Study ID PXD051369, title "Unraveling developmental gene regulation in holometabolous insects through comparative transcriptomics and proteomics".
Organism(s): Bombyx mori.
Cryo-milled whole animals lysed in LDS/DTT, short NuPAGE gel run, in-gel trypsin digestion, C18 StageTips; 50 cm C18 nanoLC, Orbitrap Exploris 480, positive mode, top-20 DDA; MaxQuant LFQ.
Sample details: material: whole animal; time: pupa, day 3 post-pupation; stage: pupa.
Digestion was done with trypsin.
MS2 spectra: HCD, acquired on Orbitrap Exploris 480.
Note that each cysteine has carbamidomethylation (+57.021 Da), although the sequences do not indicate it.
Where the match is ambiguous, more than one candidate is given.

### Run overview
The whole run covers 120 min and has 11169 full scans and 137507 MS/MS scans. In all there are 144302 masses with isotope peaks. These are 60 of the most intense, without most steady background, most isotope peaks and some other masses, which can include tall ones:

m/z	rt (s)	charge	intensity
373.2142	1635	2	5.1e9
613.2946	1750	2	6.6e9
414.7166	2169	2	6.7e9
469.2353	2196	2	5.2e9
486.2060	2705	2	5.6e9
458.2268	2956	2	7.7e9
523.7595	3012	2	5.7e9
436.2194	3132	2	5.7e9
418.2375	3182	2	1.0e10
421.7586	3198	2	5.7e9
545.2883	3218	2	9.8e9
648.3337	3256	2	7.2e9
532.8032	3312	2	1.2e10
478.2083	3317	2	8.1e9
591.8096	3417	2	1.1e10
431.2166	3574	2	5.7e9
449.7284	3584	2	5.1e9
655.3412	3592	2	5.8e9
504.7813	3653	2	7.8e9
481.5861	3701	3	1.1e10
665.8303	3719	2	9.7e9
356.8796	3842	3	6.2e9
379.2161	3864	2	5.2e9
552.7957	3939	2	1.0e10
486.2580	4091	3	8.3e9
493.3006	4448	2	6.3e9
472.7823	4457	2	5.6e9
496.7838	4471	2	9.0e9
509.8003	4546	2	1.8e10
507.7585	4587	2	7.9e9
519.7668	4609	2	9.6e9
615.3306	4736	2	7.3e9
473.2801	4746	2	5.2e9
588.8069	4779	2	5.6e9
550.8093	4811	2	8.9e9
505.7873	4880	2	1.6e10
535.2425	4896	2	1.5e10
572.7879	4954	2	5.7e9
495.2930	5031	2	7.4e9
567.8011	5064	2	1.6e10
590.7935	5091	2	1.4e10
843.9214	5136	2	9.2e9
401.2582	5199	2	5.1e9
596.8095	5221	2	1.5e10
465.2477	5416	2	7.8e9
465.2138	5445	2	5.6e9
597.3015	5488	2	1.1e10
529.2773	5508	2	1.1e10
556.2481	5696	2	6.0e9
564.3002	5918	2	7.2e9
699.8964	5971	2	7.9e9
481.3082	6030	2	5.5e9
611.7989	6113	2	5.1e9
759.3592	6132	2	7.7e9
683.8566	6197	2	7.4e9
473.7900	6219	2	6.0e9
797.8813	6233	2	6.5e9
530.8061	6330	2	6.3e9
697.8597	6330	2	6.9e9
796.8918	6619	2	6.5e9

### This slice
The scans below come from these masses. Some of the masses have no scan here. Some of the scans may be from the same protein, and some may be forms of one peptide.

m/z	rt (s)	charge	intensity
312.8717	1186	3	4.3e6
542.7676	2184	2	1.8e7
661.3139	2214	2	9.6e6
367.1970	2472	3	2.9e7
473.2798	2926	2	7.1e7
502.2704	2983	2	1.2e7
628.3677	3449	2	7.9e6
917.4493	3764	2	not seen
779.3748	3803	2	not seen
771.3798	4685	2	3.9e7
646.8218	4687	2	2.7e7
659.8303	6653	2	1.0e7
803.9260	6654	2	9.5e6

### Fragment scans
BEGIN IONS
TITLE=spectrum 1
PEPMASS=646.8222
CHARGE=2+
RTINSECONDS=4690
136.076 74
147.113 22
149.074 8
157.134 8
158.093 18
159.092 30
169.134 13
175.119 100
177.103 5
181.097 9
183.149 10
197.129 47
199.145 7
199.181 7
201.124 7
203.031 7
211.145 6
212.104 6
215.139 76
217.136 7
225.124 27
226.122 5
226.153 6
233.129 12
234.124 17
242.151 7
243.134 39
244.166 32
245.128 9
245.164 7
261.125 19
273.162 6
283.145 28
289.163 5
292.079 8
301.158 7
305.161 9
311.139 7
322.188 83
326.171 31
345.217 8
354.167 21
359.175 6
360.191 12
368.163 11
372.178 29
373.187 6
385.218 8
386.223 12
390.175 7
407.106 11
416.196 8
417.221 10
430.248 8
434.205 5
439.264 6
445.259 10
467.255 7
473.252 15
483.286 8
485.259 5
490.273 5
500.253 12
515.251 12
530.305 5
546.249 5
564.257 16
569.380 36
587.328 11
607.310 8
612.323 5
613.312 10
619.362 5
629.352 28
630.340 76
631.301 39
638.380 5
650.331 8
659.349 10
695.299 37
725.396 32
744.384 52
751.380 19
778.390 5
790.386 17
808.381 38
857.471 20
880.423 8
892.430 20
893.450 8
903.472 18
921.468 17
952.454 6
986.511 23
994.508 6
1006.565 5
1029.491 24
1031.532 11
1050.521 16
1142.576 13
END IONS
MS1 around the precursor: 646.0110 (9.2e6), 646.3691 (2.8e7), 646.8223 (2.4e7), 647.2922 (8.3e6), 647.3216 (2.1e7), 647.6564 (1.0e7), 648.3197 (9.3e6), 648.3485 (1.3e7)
What each peak is: 158.093 [y_1-NH3]; 175.119 [y_1]; 215.139 [a_2]; 225.124 [b_2-H2O]; 243.134 [b_2]; 289.163 [y_2]; 354.167 [b_3-H2O]; 372.178 [b_3]; 417.221 [y_3]; 467.255 [b_4-H2O]; 485.259 [b_4]; 546.249 [y_4-H2O]; 564.257 [y_4]; 631.301 [y_5-CH4SO]; 695.299 [y_5]; 744.384 [y_6-CH4SO]; 808.381 [y_6]; 857.471 [y_7-CH4SO]; 921.468 [y_7]; 986.511 [y_8-CH4SO]
Assignment: ELEILMM[+15.9949]QNR
Reliability: almost certain

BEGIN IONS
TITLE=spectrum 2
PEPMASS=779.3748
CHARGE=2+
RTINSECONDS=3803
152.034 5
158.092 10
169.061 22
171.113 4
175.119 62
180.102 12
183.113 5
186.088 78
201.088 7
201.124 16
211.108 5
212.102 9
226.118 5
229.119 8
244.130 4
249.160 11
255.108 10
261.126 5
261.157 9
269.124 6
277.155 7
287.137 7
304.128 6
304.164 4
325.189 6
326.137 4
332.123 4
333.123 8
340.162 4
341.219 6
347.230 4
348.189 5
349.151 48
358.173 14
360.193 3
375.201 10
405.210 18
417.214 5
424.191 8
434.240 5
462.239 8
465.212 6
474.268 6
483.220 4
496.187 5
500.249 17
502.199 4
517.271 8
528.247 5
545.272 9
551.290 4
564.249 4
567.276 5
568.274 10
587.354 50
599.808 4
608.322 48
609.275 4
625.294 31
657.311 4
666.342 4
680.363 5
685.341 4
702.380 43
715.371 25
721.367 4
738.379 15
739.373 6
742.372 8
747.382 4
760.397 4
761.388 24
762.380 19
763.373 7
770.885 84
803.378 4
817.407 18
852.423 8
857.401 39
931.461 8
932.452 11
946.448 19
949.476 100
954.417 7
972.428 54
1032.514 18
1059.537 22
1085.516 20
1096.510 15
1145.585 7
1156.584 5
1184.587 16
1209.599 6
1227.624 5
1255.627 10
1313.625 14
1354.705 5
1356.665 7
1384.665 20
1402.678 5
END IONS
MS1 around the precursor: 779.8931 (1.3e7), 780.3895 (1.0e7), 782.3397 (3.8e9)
What each peak is: 158.092 [a_2]; 169.061 [b_2-NH3]; 186.088 [b_2]; 244.130 [y_2-NH3]; 261.157 [y_2]; 325.189 [PNI internal]; 332.123 [b_3-NH3]; 348.189 [y_3]; 349.151 [b_3]; 405.210 [y_4]; 424.191 [YLM[+15.9949] internal]; 434.240 [a_4]; 462.239 [b_4]; 545.272 [b_5-CH4SO]; 568.274 [y_5]; 609.275 [b_5]; 625.294 [y_6]; 738.379 [y_7]; 852.423 [y_8]; 931.461 [y_9-H2O]; 932.452 [y_9-NH3]; 949.476 [y_9]; 1032.514 [y_10-CH4SO]; 1096.510 [y_10]; 1209.599 [y_11]
Assignment: GQYLM[+15.9949]PNIGYGSNK
Reliability: almost certain
Likely also present: EVDRLEDDLVAER, charge 2, m/z 779.89; its peaks: 175.119 [y_1]; 229.119 [b_2]; 304.164 [y_2]; 375.201 [y_3]; 474.268 [y_4]; 500.249 [b_4]; 587.354 [y_5]; 702.380 [y_6]; 742.372 [b_6]; 817.407 [y_7]; 857.401 [b_7]; 946.448 [y_8]; 972.428 [b_8]; 1059.537 [y_9]; 1085.516 [b_9]; 1184.587 [b_10]; 1255.627 [b_11]; 1384.665 [b_12]

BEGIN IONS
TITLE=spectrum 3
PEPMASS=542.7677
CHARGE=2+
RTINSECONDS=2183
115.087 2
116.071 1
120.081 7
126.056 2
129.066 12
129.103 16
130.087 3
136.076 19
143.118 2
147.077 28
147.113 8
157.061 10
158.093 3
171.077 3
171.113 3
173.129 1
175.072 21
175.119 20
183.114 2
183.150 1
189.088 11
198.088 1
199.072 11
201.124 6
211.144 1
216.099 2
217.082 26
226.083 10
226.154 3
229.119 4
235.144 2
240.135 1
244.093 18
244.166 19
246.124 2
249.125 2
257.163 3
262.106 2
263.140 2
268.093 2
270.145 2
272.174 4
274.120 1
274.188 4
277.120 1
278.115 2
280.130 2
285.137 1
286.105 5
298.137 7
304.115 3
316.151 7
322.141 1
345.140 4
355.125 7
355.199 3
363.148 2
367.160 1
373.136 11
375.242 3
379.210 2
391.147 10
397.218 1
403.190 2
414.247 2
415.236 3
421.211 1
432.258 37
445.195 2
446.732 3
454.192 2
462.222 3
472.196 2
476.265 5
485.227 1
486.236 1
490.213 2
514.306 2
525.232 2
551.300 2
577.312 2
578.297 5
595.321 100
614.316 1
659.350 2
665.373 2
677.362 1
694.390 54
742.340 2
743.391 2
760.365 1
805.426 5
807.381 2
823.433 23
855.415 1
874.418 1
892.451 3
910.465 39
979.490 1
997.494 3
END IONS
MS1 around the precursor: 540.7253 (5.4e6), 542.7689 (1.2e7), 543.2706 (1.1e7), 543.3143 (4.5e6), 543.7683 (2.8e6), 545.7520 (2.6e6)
What each peak is: 136.076 [imm. Y]; 147.077 [a_2]; 157.061 [b_2-H2O]; 158.093 [y_1-NH3]; 173.129 [TV-CO internal]; 175.072 [b_2]; 175.119 [y_1]; 183.114 [TV-H2O internal]; 189.088 [SE-CO internal]; 199.072 [SE-H2O internal]; 201.124 [TV internal]; 217.082 [SE internal]; 229.119 [EV internal]; 235.144 [VY-CO internal]; 244.093 [b_3-H2O]; 257.163 [y_2-NH3]; 262.106 [b_3]; 263.140 [VY internal]; 274.188 [y_2]; 286.105 [SSE-H2O internal]; 304.115 [SSE internal]; 316.151 [SEV internal]; 322.141 [YGT internal]; 373.136 [b_4-H2O]; 391.147 [b_4]; 414.247 [y_4-H2O]; 421.211 [VYGT internal]; 432.258 [y_4]; 446.732 [y_8-H2O²⁺]; 462.222 [a_5]; 490.213 [b_5]; 577.312 [y_5-H2O]; 578.297 [y_5-NH3]; 595.321 [y_5]; 677.362 [y_6-NH3]; 694.390 [y_6]; 805.426 [y_7-H2O]; 823.433 [y_7]; 892.451 [y_8-H2O]; 910.465 [y_8]; 979.490 [y_9-H2O]; 997.494 [y_9]
Assignment: SSSEVYGTVR
Reliability: almost certain

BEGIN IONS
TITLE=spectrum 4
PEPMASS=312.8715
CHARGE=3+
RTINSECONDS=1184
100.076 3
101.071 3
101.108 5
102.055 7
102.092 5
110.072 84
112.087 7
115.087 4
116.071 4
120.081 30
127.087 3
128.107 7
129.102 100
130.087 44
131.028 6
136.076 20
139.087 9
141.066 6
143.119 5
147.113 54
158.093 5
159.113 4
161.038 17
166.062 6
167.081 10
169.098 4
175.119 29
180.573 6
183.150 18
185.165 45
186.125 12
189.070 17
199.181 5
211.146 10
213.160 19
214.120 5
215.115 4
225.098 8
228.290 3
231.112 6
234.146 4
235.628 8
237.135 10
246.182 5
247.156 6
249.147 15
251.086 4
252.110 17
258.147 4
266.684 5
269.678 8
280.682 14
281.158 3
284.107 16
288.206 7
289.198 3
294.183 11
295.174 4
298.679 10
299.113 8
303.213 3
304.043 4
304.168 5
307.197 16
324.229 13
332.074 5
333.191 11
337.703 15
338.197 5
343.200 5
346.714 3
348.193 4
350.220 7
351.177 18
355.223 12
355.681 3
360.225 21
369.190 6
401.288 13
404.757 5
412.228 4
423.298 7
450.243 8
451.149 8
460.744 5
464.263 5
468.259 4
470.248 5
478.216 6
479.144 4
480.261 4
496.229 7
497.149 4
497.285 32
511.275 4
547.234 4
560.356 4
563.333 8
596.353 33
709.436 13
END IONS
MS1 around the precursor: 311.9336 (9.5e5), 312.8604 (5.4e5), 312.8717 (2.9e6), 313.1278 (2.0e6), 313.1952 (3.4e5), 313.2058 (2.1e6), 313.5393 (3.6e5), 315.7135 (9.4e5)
What each peak is: 101.108 [a_1]; 110.072 [imm. H]; 129.102 [y_1-H2O]; 130.087 [y_1-NH3]; 147.113 [y_1]; 211.146 [b_2-NH3]; 246.182 [y_2]; 249.147 [y_4²⁺]; 280.682 [b_5-NH3²⁺]; 289.198 [b_5²⁺]; 298.679 [y_5²⁺]; 307.197 [precursor-NH3³⁺]; 324.229 [b_3-NH3]; 337.703 [b_6-NH3²⁺]; 343.200 [y_3-NH3]; 350.220 [LVH internal]; 351.177 [VHN internal]; 355.223 [y_6²⁺]; 360.225 [y_3]; 404.757 [y_7²⁺]; 423.298 [b_4-NH3]; 464.263 [LVHN internal]; 480.261 [y_4-NH3]; 497.285 [y_4]; 560.356 [b_5-NH3]; 596.353 [y_5]; 709.436 [y_6]
Assignment: KVLVHNVK
Reliability: almost certain

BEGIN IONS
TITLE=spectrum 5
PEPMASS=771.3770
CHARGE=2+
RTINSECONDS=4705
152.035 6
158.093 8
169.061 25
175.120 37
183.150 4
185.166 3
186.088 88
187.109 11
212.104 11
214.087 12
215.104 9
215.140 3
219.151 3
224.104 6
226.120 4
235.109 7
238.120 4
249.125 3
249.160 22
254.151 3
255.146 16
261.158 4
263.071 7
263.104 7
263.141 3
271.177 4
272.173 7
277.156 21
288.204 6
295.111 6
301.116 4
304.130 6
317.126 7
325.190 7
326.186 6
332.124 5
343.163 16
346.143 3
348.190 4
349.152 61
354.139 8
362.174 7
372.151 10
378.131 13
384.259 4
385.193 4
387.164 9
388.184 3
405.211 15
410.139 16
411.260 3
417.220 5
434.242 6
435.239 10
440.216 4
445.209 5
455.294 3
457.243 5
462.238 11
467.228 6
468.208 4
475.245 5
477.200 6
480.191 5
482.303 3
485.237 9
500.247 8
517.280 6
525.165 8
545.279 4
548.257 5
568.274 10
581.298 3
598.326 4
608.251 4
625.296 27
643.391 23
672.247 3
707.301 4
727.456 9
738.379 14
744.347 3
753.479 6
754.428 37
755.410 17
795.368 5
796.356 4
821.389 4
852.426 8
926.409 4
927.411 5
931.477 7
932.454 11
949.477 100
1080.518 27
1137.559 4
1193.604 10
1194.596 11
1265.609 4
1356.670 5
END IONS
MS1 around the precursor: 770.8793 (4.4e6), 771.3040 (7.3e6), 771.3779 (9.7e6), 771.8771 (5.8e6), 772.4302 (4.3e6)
Relative to scan 2, this peptide measures about 16.00 Da lighter. The peaks in common include scan 2's y_2, y_3, y_4, y_5, y_6, y_7, y_8 and y_9. Moved by the same mass: that scan's y_10 to 1080.518, y_11 to 1193.604.
What each peak is: 158.093 [a_2]; 169.061 [b_2-NH3]; 186.088 [b_2]; 212.104 [PN internal]; 249.160 [YL-CO internal]; 261.158 [y_2]; 277.156 [YL internal]; 325.190 [PNI internal]; 332.124 [b_3-NH3]; 348.190 [y_3]; 349.152 [b_3]; 388.184 [y_4-NH3]; 405.211 [y_4]; 434.242 [a_4]; 445.209 [b_4-NH3]; 462.238 [b_4]; 475.245 [y_9²⁺]; 568.274 [y_5]; 625.296 [y_6]; 738.379 [y_7]; 852.426 [y_8]; 931.477 [y_9-H2O]; 932.454 [y_9-NH3]; 949.477 [y_9]; 1080.518 [y_10]; 1193.604 [y_11]; 1356.670 [y_12]
Assignment: GQYLMPNIGYGSNK
Reliability: almost certain

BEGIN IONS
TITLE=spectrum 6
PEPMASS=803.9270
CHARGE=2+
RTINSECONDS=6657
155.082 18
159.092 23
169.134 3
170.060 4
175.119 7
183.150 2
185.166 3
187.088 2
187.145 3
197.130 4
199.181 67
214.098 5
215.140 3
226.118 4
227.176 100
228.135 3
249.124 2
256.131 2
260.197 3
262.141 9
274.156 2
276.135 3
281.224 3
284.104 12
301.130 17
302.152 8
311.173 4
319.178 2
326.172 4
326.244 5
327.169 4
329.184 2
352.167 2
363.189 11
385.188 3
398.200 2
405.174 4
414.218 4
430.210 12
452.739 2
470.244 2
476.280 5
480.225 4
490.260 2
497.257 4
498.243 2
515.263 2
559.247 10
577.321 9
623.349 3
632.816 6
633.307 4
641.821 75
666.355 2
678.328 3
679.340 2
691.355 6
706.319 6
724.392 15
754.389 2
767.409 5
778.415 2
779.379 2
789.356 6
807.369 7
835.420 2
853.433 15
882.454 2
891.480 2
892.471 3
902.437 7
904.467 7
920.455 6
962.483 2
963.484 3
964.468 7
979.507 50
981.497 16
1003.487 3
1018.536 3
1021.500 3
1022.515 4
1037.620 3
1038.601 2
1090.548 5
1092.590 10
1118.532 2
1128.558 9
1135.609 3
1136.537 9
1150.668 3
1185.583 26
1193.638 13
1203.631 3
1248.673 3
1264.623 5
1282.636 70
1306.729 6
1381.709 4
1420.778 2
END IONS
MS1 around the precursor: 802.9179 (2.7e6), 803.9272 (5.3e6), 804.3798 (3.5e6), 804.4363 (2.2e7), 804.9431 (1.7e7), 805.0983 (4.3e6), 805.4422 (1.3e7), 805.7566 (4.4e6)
What each peak is: 159.092 [imm. W]; 175.119 [y_1]; 284.104 [b_2-NH3]; 301.130 [b_2]; 414.218 [b_3]; 490.260 [y_8²⁺]; 497.257 [b_4-H2O]; 515.263 [b_4]; 623.349 [y_5]; 754.389 [y_6]; 882.454 [y_7]; 962.483 [y_8-NH3]; 979.507 [y_8]; 1092.590 [y_9]; 1193.638 [y_10]; 1306.729 [y_11]; 1420.778 [y_12]
Assignment: WNLTLPQMATLYR
Reliability: almost certain

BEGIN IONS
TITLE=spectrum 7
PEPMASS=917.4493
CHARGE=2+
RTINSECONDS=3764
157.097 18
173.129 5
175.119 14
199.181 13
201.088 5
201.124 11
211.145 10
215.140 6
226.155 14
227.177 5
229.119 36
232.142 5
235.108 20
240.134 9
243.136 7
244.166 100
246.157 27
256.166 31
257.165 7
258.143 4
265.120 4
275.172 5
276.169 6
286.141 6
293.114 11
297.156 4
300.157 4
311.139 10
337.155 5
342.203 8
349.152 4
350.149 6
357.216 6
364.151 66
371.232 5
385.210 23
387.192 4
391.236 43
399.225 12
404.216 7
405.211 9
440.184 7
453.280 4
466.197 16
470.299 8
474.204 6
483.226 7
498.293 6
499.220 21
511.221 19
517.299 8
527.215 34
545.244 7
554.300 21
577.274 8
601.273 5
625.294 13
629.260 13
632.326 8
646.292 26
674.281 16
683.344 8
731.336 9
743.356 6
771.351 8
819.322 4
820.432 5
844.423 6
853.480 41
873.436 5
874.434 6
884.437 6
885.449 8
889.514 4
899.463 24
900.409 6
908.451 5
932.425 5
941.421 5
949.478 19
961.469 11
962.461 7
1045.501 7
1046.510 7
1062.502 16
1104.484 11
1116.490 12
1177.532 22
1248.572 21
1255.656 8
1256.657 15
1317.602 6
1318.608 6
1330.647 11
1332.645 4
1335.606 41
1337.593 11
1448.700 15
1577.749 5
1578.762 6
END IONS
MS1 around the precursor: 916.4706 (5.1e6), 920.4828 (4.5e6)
What each peak is: no assignments
Assignment: not identified

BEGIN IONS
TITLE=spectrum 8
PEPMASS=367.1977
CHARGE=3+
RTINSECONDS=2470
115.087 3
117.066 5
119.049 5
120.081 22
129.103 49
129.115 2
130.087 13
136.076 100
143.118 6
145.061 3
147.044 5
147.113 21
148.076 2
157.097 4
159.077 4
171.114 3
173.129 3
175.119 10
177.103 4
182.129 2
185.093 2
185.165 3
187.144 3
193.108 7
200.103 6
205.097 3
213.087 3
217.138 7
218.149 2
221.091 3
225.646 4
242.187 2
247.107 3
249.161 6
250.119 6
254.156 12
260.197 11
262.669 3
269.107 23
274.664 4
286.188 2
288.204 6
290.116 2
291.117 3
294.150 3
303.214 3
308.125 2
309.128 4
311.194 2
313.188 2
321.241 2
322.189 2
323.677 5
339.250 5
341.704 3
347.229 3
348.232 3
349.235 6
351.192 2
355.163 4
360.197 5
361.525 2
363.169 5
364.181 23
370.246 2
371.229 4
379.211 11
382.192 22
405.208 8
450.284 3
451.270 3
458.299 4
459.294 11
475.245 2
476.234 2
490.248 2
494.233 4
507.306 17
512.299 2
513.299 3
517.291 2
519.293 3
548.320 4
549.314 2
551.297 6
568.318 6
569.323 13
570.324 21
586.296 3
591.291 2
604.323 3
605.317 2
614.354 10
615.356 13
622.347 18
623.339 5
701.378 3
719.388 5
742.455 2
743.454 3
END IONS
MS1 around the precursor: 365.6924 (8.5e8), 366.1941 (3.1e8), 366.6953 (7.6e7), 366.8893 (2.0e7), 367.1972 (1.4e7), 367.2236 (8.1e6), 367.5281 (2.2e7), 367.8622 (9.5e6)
What each peak is: 120.081 [imm. F]; 129.103 [y_1-H2O]; 129.115 [imm. R]; 130.087 [y_1-NH3]; 147.113 [y_1]; 225.646 [y_3²⁺]; 254.156 [y_4²⁺]; 269.107 [b_2]; 286.188 [y_2-NH3]; 303.214 [y_2]; 351.192 [y_6-NH3²⁺]; 361.525 [precursor-NH3³⁺]; 364.181 [b_3-H2O]; 382.192 [b_3]; 450.284 [y_3]; 475.245 [NGFR internal]; 507.306 [y_4]; 604.323 [y_5-NH3]; 701.378 [y_6-NH3]
Assignment: HMLPNGFRK
Reliability: highly likely

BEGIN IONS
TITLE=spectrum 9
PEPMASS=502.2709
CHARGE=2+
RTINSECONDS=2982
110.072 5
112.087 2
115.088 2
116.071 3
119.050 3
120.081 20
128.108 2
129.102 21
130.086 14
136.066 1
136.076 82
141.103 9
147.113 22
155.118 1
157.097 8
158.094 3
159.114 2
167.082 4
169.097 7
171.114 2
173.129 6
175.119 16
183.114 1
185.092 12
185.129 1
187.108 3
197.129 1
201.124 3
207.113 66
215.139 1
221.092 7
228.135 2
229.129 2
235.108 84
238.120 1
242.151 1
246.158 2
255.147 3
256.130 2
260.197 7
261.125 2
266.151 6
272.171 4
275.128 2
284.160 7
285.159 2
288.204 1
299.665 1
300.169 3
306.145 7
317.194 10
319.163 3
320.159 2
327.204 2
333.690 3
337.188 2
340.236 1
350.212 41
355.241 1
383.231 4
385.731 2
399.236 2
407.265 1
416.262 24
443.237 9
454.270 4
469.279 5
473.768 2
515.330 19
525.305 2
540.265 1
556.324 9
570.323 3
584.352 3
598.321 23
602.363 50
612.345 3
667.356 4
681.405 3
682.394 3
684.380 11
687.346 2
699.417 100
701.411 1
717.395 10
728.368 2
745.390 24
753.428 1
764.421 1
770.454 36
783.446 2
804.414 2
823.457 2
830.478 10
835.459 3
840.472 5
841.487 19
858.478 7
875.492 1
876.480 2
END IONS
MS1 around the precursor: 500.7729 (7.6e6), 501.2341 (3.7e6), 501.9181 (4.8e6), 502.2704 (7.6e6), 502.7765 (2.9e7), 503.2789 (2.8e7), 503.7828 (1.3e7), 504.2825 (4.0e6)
What each peak is: 112.087 [imm. R-NH3]; 136.076 [imm. Y]; 158.094 [y_1-NH3]; 175.119 [y_1]; 221.092 [b_2]; 255.147 [y_2-NH3]; 272.171 [y_2]; 320.159 [b_3]; 443.237 [y_4]; 556.324 [y_5]; 667.356 [y_6-NH3]; 684.380 [y_6]; 783.446 [y_7]; 840.472 [y_8]
Assignment: YGVQLGNPR
Reliability: almost certain
Likely also present: YAAPSVVAAR, charge 2, m/z 502.78; its peaks: 235.108 [b_2]; 246.158 [y_2]; 306.145 [b_3]; 317.194 [y_3]; 416.262 [y_4]; 515.330 [y_5]; 602.363 [y_6]; 699.417 [y_7]; 770.454 [y_8]; 841.487 [y_9]

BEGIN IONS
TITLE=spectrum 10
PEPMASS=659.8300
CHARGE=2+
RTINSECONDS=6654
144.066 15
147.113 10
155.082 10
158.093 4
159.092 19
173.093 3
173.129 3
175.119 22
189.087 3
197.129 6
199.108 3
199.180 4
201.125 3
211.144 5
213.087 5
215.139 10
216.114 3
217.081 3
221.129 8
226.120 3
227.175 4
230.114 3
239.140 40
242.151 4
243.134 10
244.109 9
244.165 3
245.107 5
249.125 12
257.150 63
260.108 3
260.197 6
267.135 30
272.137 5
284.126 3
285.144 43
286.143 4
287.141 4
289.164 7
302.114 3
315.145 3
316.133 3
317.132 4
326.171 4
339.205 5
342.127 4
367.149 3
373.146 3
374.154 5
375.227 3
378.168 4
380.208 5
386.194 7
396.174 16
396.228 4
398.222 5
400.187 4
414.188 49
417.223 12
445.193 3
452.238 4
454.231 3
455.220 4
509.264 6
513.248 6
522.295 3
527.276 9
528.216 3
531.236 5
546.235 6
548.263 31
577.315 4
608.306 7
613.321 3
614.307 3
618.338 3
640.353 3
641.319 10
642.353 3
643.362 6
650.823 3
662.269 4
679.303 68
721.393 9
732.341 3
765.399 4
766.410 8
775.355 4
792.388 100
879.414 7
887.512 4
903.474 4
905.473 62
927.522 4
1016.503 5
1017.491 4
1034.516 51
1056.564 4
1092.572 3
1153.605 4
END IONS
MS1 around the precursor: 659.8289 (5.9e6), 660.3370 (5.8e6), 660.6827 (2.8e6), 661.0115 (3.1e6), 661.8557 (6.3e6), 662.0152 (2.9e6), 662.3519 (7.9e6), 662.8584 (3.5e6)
Against scan 1, the neutral mass is about 26.02 Da heavier. Shared peaks include scan 1's y_1, y_2 and y_3.
What each peak is: 144.066 [a_1]; 158.093 [y_1-NH3]; 175.119 [y_1]; 199.180 [IL-CO internal]; 215.139 [LE-CO internal]; 227.175 [IL internal]; 243.134 [LE internal]; 257.150 [a_2]; 260.108 [MQ internal]; 267.135 [b_2-H2O]; 272.137 [y_2-NH3]; 285.144 [b_2]; 289.164 [y_2]; 386.194 [a_3]; 396.174 [b_3-H2O]; 414.188 [b_3]; 417.223 [y_3]; 509.264 [b_4-H2O]; 527.276 [b_4]; 531.236 [y_4-NH3]; 548.263 [y_4]; 640.353 [b_5]; 650.823 [precursor-H2O²⁺]; 679.303 [y_5]; 775.355 [y_6-NH3]; 792.388 [y_6]; 905.473 [y_7]; 1016.503 [y_8-H2O]; 1017.491 [y_8-NH3]; 1034.516 [y_8]
Assignment: [+42.0106]-ELEILMMQNR
Reliability: more likely than not

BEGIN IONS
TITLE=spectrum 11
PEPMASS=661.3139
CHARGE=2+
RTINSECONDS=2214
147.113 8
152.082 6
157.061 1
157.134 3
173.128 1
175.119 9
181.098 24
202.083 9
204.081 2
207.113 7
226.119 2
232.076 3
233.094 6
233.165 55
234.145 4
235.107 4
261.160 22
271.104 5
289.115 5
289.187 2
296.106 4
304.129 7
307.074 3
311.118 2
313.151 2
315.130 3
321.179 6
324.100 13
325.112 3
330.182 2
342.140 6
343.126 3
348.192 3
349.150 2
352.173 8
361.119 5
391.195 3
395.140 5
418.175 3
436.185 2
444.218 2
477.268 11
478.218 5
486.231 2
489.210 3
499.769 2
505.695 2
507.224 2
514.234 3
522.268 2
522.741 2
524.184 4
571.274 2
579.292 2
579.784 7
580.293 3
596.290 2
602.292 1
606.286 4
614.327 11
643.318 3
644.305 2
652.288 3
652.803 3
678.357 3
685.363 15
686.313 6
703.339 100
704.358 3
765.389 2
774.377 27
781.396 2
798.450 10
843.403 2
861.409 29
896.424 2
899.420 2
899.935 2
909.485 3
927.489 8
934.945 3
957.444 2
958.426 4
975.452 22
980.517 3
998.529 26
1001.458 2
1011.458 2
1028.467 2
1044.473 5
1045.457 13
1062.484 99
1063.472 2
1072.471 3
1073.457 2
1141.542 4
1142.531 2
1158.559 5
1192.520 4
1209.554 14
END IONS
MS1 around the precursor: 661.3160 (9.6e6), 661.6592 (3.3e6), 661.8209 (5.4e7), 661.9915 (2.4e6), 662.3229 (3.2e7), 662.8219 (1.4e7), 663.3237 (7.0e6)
What each peak is: 147.113 [y_1]; 234.145 [y_2]; 296.106 [a_2]; 321.179 [y_3]; 324.100 [b_2]; 361.119 [CAE internal]; 395.140 [b_3]; 477.268 [y_5]; 499.769 [y_10²⁺]; 524.184 [b_4]; 571.274 [y_11-NH3²⁺]; 579.784 [y_11²⁺]; 614.327 [y_6]; 652.803 [precursor-NH3²⁺]; 685.363 [y_7]; 798.450 [y_8]; 909.485 [y_9-H2O]; 927.489 [y_9]; 980.517 [y_10-H2O]; 998.529 [y_10]; 1001.458 [b_9]; 1141.542 [y_11-NH3]; 1158.559 [y_11]
Assignment: YCAEIAHGVSSK
Reliability: almost certain

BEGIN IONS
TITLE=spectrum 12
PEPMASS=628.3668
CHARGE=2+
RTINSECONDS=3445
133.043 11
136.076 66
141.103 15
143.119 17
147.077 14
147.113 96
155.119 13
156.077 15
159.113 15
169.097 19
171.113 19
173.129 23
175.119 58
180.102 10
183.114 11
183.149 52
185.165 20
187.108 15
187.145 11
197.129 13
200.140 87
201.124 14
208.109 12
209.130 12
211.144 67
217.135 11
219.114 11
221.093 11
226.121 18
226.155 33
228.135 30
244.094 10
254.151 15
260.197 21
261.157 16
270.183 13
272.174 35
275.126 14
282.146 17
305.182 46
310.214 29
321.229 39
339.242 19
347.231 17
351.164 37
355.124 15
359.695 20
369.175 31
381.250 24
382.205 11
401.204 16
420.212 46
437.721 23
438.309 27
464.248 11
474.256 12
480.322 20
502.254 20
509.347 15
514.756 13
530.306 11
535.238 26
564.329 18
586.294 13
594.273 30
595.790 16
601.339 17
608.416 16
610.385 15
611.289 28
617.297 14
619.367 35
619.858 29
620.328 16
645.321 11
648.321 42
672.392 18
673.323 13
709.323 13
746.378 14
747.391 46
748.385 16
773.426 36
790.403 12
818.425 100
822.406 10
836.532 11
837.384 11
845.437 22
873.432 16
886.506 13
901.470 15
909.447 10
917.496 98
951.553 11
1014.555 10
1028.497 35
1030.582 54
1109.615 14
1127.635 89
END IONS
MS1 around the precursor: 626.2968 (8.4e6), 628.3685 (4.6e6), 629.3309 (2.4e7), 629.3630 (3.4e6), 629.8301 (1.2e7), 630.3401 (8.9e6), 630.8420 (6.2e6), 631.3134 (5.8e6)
What each peak is: 147.113 [y_1]; 209.130 [b_2-NH3]; 226.155 [b_2]; 270.183 [VAV internal]; 305.182 [y_3]; 310.214 [PLV internal]; 321.229 [b_3-H2O]; 339.242 [b_3]; 381.250 [PLVA internal]; 401.204 [y_8-NH3²⁺]; 420.212 [y_4]; 438.309 [b_4]; 480.322 [PLVAV internal]; 509.347 [b_5]; 535.238 [y_5]; 608.416 [b_6]; 619.367 [precursor-H2O²⁺]; 619.858 [precursor-NH3²⁺]; 648.321 [y_6]; 747.391 [y_7]; 818.425 [y_8]; 836.532 [b_8]; 917.496 [y_9]; 951.553 [b_9]; 1030.582 [y_10]; 1109.615 [b_11]; 1127.635 [y_11]
Assignment: KPLVAVIDDGTK
Reliability: almost certain

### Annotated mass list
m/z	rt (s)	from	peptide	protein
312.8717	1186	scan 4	KVLVHNVK	RpL32
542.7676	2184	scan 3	SSSEVYGTVR	glycerol kinase (A0A8R2R2N3)
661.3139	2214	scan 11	YCAEIAHGVSSK	RpL32
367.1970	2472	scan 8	HMLPNGFRK	RpL32
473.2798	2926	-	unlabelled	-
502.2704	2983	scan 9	YGVQLGNPR	Pre-mRNA-processing-splicing factor 8 (A0A8R2QZM6)
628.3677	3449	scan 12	KPLVAVIDDGTK	glycerol kinase (A0A8R2R2N3)
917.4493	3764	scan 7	unlabelled	-
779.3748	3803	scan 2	GQYLM[+15.9949]PNIGYGSNK	RpL32
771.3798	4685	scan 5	GQYLMPNIGYGSNK	RpL32
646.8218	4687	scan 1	ELEILMM[+15.9949]QNR	RpL32
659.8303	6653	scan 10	[+42.0106]-ELEILMMQNR (uncertain)	RpL32, if the peptide is right
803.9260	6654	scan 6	WNLTLPQMATLYR	Pre-mRNA-processing-splicing factor 8 (A0A8R2QZM6)

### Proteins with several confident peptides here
- Scans 1, 2, 4, 5, 8 and 11: 5 peptides of 60S ribosomal protein L32 (RpL32, Q5UAQ6). These scans cover residues 50-63, 67-92 and 94-105 of its 134 residues. Scan 10 may belong here too.
- Scans 3 and 12: 2 peptides of glycerol kinase (100141426, A0A8R2R2N3). These scans cover residues 37-48 and 263-272 of its 727 residues.
- Scans 6 and 9: 2 peptides of Pre-mRNA-processing-splicing factor 8 (A0A8R2QZM6). These scans cover residues 256-268 and 2321-2329 of its 2364 residues.